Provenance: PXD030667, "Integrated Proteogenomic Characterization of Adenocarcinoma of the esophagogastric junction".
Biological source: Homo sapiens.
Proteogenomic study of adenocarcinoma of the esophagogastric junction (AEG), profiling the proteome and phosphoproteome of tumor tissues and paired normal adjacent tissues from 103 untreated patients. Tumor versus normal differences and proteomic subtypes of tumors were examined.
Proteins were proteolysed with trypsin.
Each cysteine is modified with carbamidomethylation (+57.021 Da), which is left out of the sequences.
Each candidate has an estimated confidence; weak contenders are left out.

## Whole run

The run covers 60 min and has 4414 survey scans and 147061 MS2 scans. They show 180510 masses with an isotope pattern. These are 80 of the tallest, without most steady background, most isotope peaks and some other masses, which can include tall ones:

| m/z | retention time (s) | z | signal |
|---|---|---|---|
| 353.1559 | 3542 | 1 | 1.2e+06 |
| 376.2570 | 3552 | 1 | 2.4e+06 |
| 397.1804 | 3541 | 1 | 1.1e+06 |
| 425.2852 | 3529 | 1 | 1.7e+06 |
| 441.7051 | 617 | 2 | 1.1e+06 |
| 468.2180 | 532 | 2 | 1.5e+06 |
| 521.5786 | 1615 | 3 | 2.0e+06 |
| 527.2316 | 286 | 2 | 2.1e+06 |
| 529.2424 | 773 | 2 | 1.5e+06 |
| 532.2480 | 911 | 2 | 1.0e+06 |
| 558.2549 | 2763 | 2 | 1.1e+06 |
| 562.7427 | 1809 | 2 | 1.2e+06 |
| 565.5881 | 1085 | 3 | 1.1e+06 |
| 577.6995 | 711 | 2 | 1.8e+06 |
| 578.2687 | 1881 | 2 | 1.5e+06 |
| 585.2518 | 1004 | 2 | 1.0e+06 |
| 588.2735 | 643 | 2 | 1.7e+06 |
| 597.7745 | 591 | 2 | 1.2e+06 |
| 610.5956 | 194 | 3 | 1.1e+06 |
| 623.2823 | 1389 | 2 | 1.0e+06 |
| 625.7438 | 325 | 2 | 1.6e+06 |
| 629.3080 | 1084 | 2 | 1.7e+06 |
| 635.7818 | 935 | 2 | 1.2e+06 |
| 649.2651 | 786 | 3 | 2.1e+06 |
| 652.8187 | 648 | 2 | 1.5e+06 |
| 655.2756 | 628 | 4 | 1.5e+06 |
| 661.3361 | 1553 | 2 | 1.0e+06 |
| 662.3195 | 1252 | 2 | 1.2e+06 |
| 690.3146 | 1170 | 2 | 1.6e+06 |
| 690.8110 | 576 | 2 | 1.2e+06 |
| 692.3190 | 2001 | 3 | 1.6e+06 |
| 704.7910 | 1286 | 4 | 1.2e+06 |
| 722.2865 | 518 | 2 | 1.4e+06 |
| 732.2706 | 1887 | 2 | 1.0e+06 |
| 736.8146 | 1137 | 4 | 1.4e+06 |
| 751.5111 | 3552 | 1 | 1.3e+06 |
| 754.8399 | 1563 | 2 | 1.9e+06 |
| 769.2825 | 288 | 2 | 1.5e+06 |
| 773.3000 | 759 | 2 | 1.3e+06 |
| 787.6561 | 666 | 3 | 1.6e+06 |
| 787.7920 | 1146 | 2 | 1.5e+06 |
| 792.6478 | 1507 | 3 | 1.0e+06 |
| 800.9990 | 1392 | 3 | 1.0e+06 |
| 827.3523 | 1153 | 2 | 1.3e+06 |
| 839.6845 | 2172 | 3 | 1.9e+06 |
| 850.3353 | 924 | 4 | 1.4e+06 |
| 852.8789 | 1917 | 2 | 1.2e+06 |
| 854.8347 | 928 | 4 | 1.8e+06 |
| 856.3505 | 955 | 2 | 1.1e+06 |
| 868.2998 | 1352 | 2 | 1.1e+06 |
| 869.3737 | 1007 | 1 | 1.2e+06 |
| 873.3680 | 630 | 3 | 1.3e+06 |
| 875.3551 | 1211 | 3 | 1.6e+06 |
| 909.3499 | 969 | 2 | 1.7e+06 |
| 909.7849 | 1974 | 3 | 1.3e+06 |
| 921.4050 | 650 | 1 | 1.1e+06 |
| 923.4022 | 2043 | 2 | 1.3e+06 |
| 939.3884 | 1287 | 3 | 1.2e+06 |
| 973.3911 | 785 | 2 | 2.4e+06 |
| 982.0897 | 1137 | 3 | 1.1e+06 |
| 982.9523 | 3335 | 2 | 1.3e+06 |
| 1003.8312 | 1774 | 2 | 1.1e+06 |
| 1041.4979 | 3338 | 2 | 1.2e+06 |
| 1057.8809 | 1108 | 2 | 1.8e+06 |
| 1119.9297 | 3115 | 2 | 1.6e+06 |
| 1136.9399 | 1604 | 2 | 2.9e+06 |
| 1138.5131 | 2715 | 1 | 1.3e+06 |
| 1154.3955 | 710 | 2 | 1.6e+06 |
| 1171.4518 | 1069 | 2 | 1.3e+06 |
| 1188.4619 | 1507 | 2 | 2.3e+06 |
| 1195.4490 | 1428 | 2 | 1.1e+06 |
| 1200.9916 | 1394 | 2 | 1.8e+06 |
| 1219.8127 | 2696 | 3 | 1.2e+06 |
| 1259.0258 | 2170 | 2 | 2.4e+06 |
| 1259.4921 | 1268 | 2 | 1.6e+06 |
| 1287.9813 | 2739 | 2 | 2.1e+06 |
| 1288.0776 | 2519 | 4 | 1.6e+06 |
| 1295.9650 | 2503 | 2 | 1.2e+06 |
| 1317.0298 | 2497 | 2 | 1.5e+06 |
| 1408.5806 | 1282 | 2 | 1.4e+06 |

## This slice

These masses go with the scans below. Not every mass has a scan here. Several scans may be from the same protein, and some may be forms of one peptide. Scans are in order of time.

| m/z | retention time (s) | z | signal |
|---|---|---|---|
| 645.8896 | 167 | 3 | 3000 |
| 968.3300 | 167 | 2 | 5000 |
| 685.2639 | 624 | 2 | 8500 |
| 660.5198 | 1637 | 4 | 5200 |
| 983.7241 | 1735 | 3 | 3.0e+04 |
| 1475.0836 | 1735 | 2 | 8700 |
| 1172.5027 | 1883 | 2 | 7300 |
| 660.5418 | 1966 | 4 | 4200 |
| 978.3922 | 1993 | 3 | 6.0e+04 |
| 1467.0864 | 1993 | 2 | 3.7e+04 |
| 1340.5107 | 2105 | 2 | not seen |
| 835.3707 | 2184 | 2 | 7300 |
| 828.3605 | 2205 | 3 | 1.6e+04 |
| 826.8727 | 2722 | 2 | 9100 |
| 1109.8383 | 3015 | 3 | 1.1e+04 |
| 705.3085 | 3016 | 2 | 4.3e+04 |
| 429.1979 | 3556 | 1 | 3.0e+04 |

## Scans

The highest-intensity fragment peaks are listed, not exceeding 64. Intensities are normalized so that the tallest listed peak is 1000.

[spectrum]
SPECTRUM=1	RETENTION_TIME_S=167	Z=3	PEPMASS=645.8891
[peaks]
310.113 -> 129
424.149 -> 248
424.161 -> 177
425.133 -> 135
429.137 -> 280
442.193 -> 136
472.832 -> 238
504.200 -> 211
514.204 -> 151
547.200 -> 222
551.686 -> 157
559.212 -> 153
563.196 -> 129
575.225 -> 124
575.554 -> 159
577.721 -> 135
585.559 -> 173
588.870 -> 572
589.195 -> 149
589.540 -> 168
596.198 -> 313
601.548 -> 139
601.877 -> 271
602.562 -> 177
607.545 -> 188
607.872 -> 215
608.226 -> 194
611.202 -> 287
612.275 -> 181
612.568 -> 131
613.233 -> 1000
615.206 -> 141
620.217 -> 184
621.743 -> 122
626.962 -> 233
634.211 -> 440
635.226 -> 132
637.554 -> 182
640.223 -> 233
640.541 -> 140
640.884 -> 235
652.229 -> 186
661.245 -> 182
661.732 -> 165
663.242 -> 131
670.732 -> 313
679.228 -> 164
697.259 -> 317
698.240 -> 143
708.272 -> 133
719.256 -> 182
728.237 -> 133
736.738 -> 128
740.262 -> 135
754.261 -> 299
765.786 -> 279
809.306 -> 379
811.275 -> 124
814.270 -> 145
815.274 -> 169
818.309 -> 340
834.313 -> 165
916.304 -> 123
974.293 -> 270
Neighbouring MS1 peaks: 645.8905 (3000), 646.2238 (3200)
Likeliest peptide: NGHDGDTHQEDDGEKS(+79.97)D
How sure: 0.99
Source protein: TLE family member 5 (TLE5, Q08117)
Annotation: GHD internal 310.113, b4 424.161, y3 429.137, y9^2 551.686, y15^3 588.870, b6 596.198, y16^3 607.872, y10-H2O^2 611.202, precursor-H3PO4^3 613.233, y5 615.206, y10^2 620.217, y11-H3PO4^2 621.743, precursor-NH3^3 640.223, b12-H2O^2 652.229, b12^2 661.245, y11-H2O^2 661.732, y11^2 670.732, b7 697.259, y12-H2O^2 719.256, y12^2 728.237, b14^2 754.261, b15-H2O^2 809.306, y14^2 814.270, b15^2 818.309, b8 834.313, y8 974.293

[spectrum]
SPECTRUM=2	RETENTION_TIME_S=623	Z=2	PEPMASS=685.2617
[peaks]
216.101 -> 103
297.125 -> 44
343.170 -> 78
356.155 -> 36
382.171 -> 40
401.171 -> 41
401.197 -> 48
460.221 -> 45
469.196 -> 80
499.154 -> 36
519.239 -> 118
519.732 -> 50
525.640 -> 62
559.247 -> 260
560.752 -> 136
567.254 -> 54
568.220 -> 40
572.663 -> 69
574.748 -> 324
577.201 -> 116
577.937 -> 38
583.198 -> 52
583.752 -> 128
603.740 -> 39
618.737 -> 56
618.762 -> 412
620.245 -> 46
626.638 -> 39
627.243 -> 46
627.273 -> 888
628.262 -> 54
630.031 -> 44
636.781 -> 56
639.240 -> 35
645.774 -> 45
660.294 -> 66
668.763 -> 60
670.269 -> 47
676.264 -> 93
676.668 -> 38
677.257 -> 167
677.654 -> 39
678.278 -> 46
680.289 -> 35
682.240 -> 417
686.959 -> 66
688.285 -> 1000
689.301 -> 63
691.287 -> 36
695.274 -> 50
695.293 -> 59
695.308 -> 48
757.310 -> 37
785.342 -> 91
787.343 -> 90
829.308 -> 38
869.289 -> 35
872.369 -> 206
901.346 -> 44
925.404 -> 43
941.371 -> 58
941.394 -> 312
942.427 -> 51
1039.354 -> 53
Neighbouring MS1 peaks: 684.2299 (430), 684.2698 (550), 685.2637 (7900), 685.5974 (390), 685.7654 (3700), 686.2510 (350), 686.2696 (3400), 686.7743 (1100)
Likeliest peptide: RGESEEPSS(+79.97)PQS
How sure: 0.99
Source protein: Nesprin-2 (SYNE2, Q8WXH0)
Annotation: b3 343.170, b10-H3PO4^2 519.732, b5 559.247, PSS(+79.97)PQ internal 577.201, b11-H3PO4^2 583.752, a6 660.294, b6-H2O 670.269, precursor-H2O^2 676.264, y6 682.240, b6 688.285, b7 785.342, b8 872.369, b9-H3PO4 941.394, b9 1039.354

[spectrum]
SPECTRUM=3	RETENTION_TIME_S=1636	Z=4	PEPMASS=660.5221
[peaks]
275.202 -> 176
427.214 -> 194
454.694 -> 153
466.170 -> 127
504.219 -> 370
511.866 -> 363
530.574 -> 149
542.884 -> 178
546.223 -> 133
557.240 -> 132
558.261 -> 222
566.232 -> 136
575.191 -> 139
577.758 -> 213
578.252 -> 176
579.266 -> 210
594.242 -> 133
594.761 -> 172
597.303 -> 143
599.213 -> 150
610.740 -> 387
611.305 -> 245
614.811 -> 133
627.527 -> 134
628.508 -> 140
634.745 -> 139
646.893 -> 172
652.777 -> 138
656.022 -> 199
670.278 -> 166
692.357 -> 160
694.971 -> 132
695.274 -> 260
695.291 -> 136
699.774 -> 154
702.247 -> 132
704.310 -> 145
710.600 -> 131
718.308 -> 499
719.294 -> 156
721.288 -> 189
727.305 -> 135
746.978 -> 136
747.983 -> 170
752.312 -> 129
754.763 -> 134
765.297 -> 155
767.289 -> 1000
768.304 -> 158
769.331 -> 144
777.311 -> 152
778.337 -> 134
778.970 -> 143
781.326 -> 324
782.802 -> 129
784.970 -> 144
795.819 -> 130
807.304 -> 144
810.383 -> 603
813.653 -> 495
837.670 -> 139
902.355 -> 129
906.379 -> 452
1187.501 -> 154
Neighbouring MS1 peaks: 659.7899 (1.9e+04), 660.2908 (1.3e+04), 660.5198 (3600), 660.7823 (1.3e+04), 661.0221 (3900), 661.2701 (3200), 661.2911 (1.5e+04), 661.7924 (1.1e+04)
Likeliest peptide: SISDGHSWHVPDS(+79.97)PSCPEHHYK
How sure: 0.85
Source protein: Nesprin-2 (SYNE2, Q8WXH0)
Annotation: b9^2 504.219, y12^3 511.866, y9^2 577.758, precursor-H2O^4 656.022, y12-H3PO4^2 718.308, y17^3 727.305, y12^2 767.289, b20^3 777.311, b14-H2O^2 782.802, y6 810.383, y20^3 813.653

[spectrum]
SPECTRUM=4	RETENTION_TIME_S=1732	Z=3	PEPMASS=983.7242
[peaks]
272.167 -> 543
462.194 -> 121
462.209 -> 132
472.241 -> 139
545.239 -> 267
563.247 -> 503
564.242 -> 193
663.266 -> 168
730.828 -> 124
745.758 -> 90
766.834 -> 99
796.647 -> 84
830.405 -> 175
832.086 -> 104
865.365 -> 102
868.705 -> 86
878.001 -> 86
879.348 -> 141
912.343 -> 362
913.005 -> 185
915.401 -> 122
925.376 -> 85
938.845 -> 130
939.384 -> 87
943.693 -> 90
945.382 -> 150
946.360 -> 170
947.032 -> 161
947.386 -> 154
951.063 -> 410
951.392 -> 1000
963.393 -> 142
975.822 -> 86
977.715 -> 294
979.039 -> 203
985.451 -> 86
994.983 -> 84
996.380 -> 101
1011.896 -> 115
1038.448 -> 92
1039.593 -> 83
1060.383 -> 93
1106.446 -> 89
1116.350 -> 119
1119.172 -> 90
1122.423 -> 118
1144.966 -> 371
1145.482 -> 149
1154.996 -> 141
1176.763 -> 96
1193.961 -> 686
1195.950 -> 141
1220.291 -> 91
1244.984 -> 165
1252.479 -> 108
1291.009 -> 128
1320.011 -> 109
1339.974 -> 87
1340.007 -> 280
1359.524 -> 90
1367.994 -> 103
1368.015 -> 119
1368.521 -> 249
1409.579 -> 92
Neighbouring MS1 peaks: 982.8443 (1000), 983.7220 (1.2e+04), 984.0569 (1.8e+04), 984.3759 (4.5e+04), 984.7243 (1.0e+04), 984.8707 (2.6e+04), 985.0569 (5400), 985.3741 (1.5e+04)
Likeliest peptide: LTSCTPGLEDEKEAS(+79.97)ENETDM(+15.99)EDPR
How sure: 0.90
Source protein: Nesprin-2 (SYNE2, Q8WXH0)
Annotation: b5-H2O 545.239, b5 563.247, b13^2 730.828, b8 830.405, y7 879.348, y23^3 912.343, precursor-H3PO4^3 951.063, precursor-H3PO4^3 M+1 951.392, precursor-H2O^3 977.715, y17^2 1060.383, y9 1122.423, y20-H3PO4^2 1144.966, y20^2 1193.961, y23^2 1368.015, y23^2 M+1 1368.521

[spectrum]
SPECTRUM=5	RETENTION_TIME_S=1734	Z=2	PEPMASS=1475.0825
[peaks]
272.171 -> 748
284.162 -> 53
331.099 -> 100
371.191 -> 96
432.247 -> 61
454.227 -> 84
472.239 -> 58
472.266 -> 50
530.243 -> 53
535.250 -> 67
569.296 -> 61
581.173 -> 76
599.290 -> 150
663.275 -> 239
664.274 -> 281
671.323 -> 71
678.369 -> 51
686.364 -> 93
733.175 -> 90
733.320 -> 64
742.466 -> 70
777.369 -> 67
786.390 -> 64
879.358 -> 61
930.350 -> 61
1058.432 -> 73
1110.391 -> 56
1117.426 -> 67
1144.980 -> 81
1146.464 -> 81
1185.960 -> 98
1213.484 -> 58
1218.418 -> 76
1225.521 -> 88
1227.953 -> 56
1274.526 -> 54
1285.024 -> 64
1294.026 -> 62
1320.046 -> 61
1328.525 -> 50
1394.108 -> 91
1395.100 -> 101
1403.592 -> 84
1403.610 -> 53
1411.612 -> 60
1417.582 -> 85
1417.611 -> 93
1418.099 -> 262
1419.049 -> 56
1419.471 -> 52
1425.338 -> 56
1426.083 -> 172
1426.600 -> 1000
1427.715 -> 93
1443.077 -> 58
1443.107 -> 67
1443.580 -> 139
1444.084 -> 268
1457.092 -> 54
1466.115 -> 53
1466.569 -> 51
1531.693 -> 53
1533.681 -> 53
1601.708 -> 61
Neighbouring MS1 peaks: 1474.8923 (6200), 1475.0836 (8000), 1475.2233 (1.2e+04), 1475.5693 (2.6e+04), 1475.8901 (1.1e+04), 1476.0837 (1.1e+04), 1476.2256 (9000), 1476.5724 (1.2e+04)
Likeliest peptide: LTSCTPGLEDEKEAS(+79.97)ENETDM(+15.99)EDPR
How sure: 0.55
Source protein: Nesprin-2 (SYNE2, Q8WXH0), if the peptide is right
Annotation: y2 272.171, b3-H2O 284.162, y5 663.275, y7 879.358, y9-CH4SO 1058.432, y20-H3PO4^2 1144.980, precursor-H3PO4^2 1426.083, precursor-NH3^2 1466.569, b14 1531.693

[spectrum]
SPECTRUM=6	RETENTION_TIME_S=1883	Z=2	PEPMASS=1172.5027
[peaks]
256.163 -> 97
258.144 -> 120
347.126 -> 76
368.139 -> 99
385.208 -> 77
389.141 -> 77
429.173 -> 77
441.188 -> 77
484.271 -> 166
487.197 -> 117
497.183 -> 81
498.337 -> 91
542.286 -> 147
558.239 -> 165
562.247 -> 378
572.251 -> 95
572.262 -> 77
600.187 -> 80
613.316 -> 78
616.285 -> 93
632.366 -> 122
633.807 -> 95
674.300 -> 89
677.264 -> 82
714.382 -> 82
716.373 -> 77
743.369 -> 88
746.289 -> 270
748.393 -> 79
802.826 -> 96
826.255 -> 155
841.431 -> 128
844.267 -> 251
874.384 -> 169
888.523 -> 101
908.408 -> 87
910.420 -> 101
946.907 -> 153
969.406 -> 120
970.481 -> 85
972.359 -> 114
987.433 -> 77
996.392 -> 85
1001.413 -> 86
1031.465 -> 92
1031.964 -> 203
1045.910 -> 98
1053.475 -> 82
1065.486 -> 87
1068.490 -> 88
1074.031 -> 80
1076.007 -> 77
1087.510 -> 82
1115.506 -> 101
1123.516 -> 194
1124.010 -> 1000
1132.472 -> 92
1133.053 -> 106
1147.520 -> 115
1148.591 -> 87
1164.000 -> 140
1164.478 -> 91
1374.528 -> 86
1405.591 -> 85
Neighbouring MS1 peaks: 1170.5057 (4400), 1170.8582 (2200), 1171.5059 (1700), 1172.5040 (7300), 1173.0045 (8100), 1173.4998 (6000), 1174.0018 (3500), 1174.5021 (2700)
Likeliest peptide: LAAVEEEVEESSVKS(+79.97)DNGDEK
How sure: 0.99
Source protein: Nesprin-2 (SYNE2, Q8WXH0)
Annotation: b3 256.163, y2-H2O 258.144, b5 484.271, VEEE internal 487.197, y5 562.247, b6 613.316, y6 677.264, y7-H3PO4 746.289, y7-H2O 826.255, b8 841.431, y7 844.267, y8-H3PO4 874.384, b9 970.481, y8 972.359, y19-H3PO4^2 1031.465, y19-H3PO4^2 M+1 1031.964, precursor-H3PO4^2 1123.516, y11-H3PO4 1147.520, precursor-NH3^2 1164.000, y12 1374.528, y13-H3PO4 1405.591

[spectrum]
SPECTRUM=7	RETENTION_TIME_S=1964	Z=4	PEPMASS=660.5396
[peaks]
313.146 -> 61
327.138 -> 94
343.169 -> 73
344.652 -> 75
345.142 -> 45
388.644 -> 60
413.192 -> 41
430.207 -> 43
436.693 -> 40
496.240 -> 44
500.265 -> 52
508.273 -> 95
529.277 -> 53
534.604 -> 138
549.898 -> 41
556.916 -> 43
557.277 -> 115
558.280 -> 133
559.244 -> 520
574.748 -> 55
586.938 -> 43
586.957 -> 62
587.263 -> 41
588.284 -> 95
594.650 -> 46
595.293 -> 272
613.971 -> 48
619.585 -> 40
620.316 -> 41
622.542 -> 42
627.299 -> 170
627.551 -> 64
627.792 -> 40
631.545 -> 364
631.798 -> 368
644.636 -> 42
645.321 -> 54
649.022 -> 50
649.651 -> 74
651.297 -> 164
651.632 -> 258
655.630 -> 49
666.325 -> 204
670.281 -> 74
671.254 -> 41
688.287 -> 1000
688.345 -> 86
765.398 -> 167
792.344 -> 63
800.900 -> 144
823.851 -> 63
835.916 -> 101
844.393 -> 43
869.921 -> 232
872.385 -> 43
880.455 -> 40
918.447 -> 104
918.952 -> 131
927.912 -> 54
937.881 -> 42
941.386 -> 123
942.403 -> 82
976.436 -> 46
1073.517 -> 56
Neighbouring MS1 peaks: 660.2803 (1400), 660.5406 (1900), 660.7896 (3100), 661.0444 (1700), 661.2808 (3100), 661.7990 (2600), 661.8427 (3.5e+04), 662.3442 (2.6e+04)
Compared with scan 2, this peptide measures about 1269.62 Da heavier. The peaks in common include that scan's b3, b5, b6 and b8.
Likeliest peptide: RGESEEPSS(+79.97)PQSLCHLVAPGHER
How sure: 0.95
Other possibilities: RGESEEPS(+79.97)SPQSLCHLVAPGHER, 0.05
Source protein: Nesprin-2 (SYNE2, Q8WXH0)
Annotation for the leading candidate: b3 343.169, b6^2 344.652, b4 430.207, b8^2 436.693, y9^2 508.273, b5 559.244, y10^2 588.284, y5 595.293, y17^3 651.297, y17^3 M+1 651.632, y6 666.325, b6-H2O 670.281, b6-NH3 671.254, b6 688.287, y12^2 688.345, y7 765.398, y14^2 800.900, b8 872.385, y16^2 927.912, b16^2 937.881, b9-H3PO4 941.386, y17^2 976.436

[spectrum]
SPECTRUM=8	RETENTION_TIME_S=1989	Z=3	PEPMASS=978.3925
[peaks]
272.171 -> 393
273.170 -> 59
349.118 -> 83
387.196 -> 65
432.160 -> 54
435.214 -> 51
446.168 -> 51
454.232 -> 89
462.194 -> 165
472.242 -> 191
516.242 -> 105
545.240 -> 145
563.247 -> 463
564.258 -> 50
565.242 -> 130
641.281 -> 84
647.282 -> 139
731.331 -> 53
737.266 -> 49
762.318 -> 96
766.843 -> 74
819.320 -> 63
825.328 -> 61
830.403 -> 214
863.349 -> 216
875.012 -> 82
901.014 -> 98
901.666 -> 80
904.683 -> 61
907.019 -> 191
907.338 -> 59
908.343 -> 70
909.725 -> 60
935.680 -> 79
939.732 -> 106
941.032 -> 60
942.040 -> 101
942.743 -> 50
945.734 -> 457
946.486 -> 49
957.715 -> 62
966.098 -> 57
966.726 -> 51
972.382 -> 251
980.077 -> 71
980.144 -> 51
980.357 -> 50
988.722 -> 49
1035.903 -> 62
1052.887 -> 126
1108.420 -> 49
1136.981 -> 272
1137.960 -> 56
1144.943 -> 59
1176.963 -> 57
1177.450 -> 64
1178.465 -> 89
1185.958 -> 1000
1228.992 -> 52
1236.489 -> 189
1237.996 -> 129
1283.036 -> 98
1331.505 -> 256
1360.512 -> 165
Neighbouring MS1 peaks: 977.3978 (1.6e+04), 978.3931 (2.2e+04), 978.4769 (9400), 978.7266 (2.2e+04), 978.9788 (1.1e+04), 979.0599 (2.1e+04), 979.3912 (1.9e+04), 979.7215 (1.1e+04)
Against scan 4, the neutral mass is about 16.00 Da lighter. Shared peaks include that scan's b5 and b8. Shifted by that mass, divided by the ion's charge: scan 4's y7 to 863.349, y20^2 to 1185.958, y23^3 to 907.019.
Likeliest peptide: LTSCTPGLEDEKEAS(+79.97)ENETDMEDPR
How sure: 0.90
Source protein: Nesprin-2 (SYNE2, Q8WXH0)
Annotation: y2 272.171, TSC internal 349.118, y3 387.196, SCTP internal 446.168, b4 462.194, y4 516.242, b5-H2O 545.240, b5 563.247, y5 647.282, y12^2 737.266, y6 762.318, b8 830.403, y7 863.349, y23^3 907.019, precursor-H3PO4^3 945.734, precursor-H2O^3 972.382, b18^2 1035.903, y20-H3PO4^2 1136.981, y20-H2O^2 1176.963, y20-NH3^2 1177.450, y20^2 1185.958, y21^2 1236.489, b23^2 1331.505

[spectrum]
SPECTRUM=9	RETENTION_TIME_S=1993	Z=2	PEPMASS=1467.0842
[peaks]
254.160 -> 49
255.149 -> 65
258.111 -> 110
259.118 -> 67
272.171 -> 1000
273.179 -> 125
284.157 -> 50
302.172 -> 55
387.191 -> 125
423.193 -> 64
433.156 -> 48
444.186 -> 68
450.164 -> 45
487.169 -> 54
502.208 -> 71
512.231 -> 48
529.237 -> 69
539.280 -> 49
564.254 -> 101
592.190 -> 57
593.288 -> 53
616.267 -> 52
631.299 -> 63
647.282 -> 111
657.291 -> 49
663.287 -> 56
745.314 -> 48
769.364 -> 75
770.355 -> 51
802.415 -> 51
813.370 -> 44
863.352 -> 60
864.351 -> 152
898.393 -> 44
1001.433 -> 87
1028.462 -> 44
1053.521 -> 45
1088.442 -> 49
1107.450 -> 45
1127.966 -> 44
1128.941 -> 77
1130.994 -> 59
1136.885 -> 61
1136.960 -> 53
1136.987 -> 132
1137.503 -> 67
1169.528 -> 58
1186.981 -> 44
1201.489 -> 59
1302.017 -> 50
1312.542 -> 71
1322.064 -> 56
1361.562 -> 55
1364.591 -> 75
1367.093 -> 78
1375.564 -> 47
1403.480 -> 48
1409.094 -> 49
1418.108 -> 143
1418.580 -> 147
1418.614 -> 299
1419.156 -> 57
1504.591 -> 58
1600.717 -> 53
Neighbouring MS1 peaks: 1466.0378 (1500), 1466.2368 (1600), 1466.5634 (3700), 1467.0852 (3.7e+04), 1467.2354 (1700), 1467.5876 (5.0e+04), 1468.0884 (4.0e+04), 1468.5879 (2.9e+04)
The same neutral mass as scan 8, in a different charge state and at about the same time. Recurring here: scan 8's y2, y3, y5 and y7.
Likeliest peptide: LTSCTPGLEDEKEAS(+79.97)ENETDMEDPR
How sure: 0.85
Source protein: Nesprin-2 (SYNE2, Q8WXH0)
Annotation: y2-H2O 254.160, y2-NH3 255.149, y2 272.171, b3-H2O 284.157, b3 302.172, y3 387.191, b4-H2O 444.186, TSCT internal 450.164, PGLED internal 512.231, y5 647.282, y7 863.352, y9-H2O 1088.442, y19-NH3^2 1128.941, y20-H3PO4^2 1136.987, y24-H3PO4^2 1361.562, y12-H3PO4 1375.564, precursor-H3PO4^2 1418.108, precursor-H3PO4^2 M+1 1418.614, y13-H3PO4 1504.591, b15-H3PO4 1600.717

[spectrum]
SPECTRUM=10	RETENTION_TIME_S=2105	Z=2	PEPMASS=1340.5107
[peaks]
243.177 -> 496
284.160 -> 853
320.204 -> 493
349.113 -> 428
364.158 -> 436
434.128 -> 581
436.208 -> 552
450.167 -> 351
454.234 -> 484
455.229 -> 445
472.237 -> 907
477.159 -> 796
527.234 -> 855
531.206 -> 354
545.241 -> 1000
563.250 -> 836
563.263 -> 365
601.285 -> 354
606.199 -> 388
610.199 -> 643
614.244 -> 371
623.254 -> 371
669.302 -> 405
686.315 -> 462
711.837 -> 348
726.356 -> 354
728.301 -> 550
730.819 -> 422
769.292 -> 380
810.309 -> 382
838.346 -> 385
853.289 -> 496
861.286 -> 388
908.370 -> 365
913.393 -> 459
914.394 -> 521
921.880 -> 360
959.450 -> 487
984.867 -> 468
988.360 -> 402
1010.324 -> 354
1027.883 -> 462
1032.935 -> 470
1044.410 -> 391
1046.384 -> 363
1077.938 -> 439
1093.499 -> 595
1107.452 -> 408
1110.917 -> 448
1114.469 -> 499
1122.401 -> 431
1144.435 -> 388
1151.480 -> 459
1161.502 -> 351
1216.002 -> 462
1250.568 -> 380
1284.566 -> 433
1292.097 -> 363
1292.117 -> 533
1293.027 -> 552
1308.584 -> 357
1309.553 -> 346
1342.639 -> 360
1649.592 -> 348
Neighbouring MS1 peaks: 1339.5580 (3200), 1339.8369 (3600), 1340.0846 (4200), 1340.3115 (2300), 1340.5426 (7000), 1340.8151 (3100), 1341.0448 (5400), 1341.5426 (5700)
Likeliest peptide: LTSCTPGLEDEKEAS(+79.97)ENETDMED
How sure: 0.40
Source protein: Nesprin-2 (SYNE2, Q8WXH0), if the peptide is right
Annotation: b3-H2O 284.160, b5-H2O 545.241, b5 563.250, y5 610.199, b13^2 730.819, y7 853.289, y14^2 861.286, b9 959.450, b19-NH3^2 1077.938, y10-H3PO4 1122.401

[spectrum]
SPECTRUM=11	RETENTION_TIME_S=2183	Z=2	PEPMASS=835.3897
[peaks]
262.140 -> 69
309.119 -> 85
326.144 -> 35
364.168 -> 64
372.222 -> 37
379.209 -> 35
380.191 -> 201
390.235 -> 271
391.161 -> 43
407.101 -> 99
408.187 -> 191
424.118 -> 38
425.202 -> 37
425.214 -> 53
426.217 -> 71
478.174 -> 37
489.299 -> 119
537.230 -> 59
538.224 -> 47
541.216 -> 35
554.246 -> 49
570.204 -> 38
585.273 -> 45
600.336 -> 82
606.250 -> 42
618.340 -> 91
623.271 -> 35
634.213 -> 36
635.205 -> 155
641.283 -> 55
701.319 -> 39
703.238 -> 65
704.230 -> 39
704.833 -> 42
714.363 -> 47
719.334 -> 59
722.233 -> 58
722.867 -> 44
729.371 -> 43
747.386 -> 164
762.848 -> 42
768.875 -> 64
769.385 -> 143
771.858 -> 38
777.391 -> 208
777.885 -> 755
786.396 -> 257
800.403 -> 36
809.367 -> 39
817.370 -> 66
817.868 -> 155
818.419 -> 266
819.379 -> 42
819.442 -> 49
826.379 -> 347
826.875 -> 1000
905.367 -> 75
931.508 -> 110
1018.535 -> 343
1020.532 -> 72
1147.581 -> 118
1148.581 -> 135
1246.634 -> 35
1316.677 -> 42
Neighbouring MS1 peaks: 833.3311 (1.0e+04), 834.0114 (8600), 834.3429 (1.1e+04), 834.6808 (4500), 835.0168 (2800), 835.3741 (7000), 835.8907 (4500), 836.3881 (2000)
Likeliest peptide: QQS(+79.97)VESLAEEVKDK
How sure: 0.99
Source protein: Nesprin-2 (SYNE2, Q8WXH0)
Annotation: y2 262.140, b3-H3PO4 326.144, y3-H2O 372.222, y3 390.235, b3-NH3 407.101, b3 424.118, b4-H3PO4 425.214, y4 489.299, b5-H3PO4 554.246, y5-H2O 600.336, y5 618.340, b5-H2O 634.213, b5-NH3 635.205, b6-H3PO4 641.283, b12^2 704.833, b6-NH3 722.233, y6-H2O 729.371, y6 747.386, y13-NH3^2 762.848, precursor-H3PO4^2 786.396, y7-H2O 800.403, y7 818.419, precursor-H2O^2 826.379, precursor-NH3^2 826.875, b8-H2O 905.367, y8 931.508, y9 1018.535, y10 1147.581, y10 M+1 1148.581, y11 1246.634

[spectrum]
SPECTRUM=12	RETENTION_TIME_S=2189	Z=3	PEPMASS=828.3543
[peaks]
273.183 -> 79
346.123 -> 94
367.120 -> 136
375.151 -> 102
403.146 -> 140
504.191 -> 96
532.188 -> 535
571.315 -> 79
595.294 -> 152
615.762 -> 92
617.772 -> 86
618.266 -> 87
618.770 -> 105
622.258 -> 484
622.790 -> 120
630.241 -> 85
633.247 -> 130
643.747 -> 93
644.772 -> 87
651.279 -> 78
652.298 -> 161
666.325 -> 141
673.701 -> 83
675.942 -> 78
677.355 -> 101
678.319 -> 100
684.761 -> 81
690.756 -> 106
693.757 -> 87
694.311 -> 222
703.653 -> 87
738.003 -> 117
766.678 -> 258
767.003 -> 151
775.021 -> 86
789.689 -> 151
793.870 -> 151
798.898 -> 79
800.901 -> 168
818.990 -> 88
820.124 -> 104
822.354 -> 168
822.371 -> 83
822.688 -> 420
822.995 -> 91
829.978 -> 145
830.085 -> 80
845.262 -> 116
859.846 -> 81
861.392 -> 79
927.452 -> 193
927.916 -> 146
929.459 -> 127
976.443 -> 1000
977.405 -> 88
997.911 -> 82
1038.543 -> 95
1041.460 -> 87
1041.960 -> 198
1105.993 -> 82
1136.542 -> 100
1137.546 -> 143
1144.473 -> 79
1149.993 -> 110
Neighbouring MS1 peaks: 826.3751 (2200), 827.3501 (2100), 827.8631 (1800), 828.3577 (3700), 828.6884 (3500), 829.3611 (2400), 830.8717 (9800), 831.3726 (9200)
Relative to scan 7, the neutral mass is about 156.09 Da lighter. Recurring here: scan 7's y5, y6, y14^2, y16^2 and y17^2. Shifted by that mass, divided by the ion's charge: scan 7's b5 to 403.146 (b4 here), b6 to 532.188 (b5 here), b16^2 to 859.846 (b15^2 here).
Likeliest peptide: GESEEPSS(+79.97)PQSLCHLVAPGHER
How sure: 0.80
Other possibilities: GESEEPS(+79.97)SPQSLCHLVAPGHER, 0.10
Source protein: Nesprin-2 (SYNE2, Q8WXH0)
Annotation for the leading candidate: ESE internal 346.123, a4 375.151, b4 403.146, a5 504.191, b5 532.188, y5 595.294, y6 666.325, y14^2 800.901, precursor-H2O^3 822.354, precursor-NH3^3 822.688, b15^2 859.846, y17-H3PO4^2 927.452, y16^2 927.916, y17^2 976.443, b20-H3PO4^2 1041.460, b20-H3PO4^2 M+1 1041.960, b21-H3PO4^2 1105.993

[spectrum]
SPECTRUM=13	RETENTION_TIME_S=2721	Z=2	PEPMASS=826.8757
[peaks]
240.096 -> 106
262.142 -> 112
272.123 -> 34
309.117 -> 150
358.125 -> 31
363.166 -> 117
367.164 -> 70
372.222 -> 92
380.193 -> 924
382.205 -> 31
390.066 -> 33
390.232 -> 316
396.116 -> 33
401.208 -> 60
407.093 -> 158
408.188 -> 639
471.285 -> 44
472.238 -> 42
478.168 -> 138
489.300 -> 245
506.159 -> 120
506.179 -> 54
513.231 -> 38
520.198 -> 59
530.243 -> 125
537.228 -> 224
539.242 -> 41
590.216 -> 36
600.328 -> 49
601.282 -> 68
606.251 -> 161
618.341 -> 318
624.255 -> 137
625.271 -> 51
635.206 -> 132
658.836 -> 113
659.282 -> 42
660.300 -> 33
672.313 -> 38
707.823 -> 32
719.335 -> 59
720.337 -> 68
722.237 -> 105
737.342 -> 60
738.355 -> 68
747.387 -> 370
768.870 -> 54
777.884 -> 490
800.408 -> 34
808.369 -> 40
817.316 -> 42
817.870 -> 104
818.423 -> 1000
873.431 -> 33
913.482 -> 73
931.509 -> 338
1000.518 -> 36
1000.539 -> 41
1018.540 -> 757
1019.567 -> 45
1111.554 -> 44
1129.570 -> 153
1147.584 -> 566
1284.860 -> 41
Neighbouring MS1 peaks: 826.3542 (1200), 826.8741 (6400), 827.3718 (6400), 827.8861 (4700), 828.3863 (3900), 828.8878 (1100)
Compared with scan 11, this peptide measures about 17.03 Da lighter. Shared peaks include that scan's y3, y4, y5, y6, y7, y8, y9 and y10. Shifted by that mass: scan 11's b3 to 407.093.
Likeliest peptide: (-17.03)-QQS(+79.97)VESLAEEVKDK
How sure: 0.99
Source protein: Nesprin-2 (SYNE2, Q8WXH0)
Annotation: b2 240.096, y2 262.142, b3-H3PO4 309.117, y3-H2O 372.222, b3-NH3 390.066, y3 390.232, S(+79.97)VE internal 396.116, y7-NH3^2 401.208, b3 407.093, b4-H3PO4 408.188, y4-H2O 471.285, EVKD internal 472.238, a4 478.168, y4 489.300, b4 506.159, b5-H3PO4 537.228, y5-H2O 600.328, y5 618.341, b6-H3PO4 624.255, b5 635.206, b6 722.237, b7-H3PO4 737.342, y6 747.387, precursor-H3PO4^2 777.884, y7-H2O 800.408, b8-H3PO4 808.369, b7-H2O 817.316, precursor-H2O^2 817.870, y7 818.423, y8-H2O 913.482, y8 931.509, y9-H2O 1000.539, y9 1018.540, y10-H2O 1129.570, y10 1147.584

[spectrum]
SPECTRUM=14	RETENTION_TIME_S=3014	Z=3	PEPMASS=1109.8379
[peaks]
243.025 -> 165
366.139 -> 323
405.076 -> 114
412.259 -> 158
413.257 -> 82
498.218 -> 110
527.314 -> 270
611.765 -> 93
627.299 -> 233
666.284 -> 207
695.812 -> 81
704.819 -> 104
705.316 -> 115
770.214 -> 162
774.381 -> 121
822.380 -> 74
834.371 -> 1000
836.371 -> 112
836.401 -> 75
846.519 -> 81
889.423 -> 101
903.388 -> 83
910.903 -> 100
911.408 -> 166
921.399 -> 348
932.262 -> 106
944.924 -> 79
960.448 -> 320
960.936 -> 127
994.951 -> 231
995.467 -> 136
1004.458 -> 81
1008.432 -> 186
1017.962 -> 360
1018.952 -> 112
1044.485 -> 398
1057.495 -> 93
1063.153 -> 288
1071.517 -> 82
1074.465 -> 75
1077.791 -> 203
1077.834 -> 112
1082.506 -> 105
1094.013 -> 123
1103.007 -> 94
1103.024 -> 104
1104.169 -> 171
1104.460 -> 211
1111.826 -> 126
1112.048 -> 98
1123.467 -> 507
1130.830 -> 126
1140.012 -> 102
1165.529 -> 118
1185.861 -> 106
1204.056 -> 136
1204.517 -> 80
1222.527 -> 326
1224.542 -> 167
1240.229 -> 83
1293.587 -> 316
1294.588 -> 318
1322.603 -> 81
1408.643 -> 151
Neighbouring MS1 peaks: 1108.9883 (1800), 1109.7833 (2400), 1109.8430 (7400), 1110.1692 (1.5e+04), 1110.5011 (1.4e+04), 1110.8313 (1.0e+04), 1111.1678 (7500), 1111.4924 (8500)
Likeliest peptide: LAQTLSCNYNQPSLDDVSVVDSSPASS(+79.97)PPAK
How sure: 0.70
Other possibilities: LAQTLSCNYNQPSLDDVSVVDSSPAS(+79.97)SPPAK, 0.15
Source protein: Nesprin-2 (SYNE2, Q8WXH0)
Annotation for the leading candidate: y4 412.259, b5 527.314, y12^2 611.765, PSLDDV internal 627.299, y6 666.284, y14-H2O^2 695.812, y14^2 704.819, y14^2 M+1 705.316, b7 774.381, y8 834.371, y9-H2O 903.388, y9 921.399, y19-H2O^2 960.448, y19-NH3^2 960.936, y10 1008.432, y20^2 1017.962, precursor-NH3^3 1104.169, y11 1123.467, b10 1165.529, y12-H2O 1204.517, y12 1222.527, b11 1293.587, b11 M+1 1294.588, y14 1408.643

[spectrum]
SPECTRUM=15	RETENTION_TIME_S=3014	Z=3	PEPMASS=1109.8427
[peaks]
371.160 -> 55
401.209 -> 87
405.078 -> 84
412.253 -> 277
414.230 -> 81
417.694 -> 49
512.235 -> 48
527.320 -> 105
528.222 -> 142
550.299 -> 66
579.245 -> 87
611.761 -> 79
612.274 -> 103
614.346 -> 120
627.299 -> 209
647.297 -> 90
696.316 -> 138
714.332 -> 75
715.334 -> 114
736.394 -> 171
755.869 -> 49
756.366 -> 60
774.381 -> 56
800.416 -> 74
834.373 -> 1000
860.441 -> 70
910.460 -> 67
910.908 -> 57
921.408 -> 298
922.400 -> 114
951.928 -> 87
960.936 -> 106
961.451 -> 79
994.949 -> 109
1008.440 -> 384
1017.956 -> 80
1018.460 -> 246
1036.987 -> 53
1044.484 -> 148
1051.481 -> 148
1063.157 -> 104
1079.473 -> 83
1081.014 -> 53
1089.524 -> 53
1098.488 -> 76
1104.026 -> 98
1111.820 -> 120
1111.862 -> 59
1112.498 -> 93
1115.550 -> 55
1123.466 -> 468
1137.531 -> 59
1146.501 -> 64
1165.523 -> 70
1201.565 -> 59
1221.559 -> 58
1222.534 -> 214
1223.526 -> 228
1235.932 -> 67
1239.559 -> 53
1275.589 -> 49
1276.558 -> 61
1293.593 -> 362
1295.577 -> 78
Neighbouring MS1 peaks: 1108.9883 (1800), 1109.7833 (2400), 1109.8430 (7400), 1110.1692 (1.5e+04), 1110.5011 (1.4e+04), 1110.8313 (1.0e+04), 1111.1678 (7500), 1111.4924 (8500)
Likeliest peptide: LAQTLSCNYNQPSLDDVSVVDSSPASS(+79.97)PPAK
How sure: 0.80
Other possibilities: LAQTLSCNYNQPSLDDVSVVDSSPAS(+79.97)SPPAK, 0.05
Source protein: Nesprin-2 (SYNE2, Q8WXH0)
Annotation for the leading candidate: y4 412.253, b4 414.230, y8^2 417.694, b5 527.320, y5 579.245, y12^2 611.761, b6 614.346, PSLDDV internal 627.299, y14-NH3^2 696.316, y8-H3PO4 736.394, b7-H2O 756.366, b7 774.381, y8 834.373, y10-H3PO4 910.460, y9 921.408, y19-NH3^2 960.936, y10 1008.440, y20^2 1017.956, b9 1051.481, y11 1123.466, a10 1137.531, b10 1165.523, y12 1222.534, b11-H2O 1275.589, b11-NH3 1276.558, b11 1293.593

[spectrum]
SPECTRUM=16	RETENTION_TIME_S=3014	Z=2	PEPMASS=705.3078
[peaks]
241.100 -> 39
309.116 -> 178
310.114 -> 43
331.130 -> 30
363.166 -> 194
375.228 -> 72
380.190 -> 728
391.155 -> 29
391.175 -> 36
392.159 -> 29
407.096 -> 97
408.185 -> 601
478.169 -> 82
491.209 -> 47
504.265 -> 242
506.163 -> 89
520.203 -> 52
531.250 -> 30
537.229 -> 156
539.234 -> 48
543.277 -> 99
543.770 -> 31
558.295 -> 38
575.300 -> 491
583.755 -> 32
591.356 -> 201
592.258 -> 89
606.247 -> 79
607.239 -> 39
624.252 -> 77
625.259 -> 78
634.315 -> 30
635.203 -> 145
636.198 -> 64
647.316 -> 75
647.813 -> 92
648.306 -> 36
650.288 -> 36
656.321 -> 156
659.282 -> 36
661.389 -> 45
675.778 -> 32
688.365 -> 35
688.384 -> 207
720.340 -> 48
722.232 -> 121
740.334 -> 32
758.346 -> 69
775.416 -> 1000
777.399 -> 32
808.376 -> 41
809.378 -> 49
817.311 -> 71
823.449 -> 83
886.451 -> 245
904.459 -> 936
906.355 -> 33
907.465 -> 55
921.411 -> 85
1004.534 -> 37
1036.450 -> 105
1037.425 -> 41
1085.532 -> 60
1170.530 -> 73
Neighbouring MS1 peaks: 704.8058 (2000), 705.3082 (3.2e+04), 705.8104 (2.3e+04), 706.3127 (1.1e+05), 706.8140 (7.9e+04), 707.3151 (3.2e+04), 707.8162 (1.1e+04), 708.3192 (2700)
Compared with scan 13, the neutral mass is about 243.14 Da lighter. Recurring here: that scan's b3, b4, b5 and b6. Shifted by that mass: scan 13's y7 to 575.300 (y5 here), y8 to 688.384 (y6 here), y9 to 775.416 (y7 here), y10 to 904.459 (y8 here).
Likeliest peptide: (-17.03)-QQS(+79.97)VESLAEEVK
How sure: 0.99
Source protein: Nesprin-2 (SYNE2, Q8WXH0)
Annotation: b3-H3PO4 309.116, y3 375.228, b3 407.096, b4-H3PO4 408.185, a4 478.169, y4 504.265, b4 506.163, b5-H3PO4 537.229, y5 575.300, b6-H3PO4 624.252, b5 635.203, precursor-H3PO4^2 656.321, y6 688.384, b6 722.232, y7 775.416, b8-H3PO4 808.376, b7-H2O 817.311, y8-H2O 886.451, y8 904.459, b8 906.355, y10 1170.530

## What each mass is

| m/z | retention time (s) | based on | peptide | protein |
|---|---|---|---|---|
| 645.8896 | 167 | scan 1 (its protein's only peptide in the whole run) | NGHDGDTHQEDDGEKS(+79.97)D | TLE5 (rests on one peptide) |
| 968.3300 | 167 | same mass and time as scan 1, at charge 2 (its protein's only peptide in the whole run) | NGHDGDTHQEDDGEKS(+79.97)D | TLE5 (rests on one peptide) |
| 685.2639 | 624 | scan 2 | RGESEEPSS(+79.97)PQS | SYNE2 |
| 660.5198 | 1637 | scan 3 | SISDGHSWHVPDS(+79.97)PSCPEHHYK | SYNE2 |
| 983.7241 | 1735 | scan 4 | LTSCTPGLEDEKEAS(+79.97)ENETDM(+15.99)EDPR | SYNE2 |
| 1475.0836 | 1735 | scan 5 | LTSCTPGLEDEKEAS(+79.97)ENETDM(+15.99)EDPR (uncertain) | SYNE2, if the peptide is right |
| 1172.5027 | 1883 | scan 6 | LAAVEEEVEESSVKS(+79.97)DNGDEK | SYNE2 |
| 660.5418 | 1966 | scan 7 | RGESEEPSS(+79.97)PQSLCHLVAPGHER (site uncertain) | SYNE2 |
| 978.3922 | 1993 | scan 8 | LTSCTPGLEDEKEAS(+79.97)ENETDMEDPR | SYNE2 |
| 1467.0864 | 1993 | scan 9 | LTSCTPGLEDEKEAS(+79.97)ENETDMEDPR | SYNE2 |
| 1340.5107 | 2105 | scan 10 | LTSCTPGLEDEKEAS(+79.97)ENETDMED (only a guess) | SYNE2, if the peptide is right |
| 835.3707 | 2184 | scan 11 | QQS(+79.97)VESLAEEVKDK | SYNE2 |
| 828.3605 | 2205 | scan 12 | GESEEPSS(+79.97)PQSLCHLVAPGHER (site uncertain) | SYNE2 |
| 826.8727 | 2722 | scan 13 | (-17.03)-QQS(+79.97)VESLAEEVKDK | SYNE2 |
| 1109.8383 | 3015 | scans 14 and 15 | LAQTLSCNYNQPSLDDVSVVDSSPASS(+79.97)PPAK (site uncertain) | SYNE2 |
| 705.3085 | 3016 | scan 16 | (-17.03)-QQS(+79.97)VESLAEEVK | SYNE2 |
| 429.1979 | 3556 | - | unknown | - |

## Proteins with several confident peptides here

- Scans 2, 3, 4, 6, 7, 8, 9, 11, 12, 13, 14, 15 and 16: 9 peptides of Nesprin-2 (SYNE2, Q8WXH0). These scans cover residues 140-170, 2779-2792, 4112-4132, 6347-6371, 6381-6403 and 6447-6468 of its 6885 residues. Scans 5 and 10 may belong here too.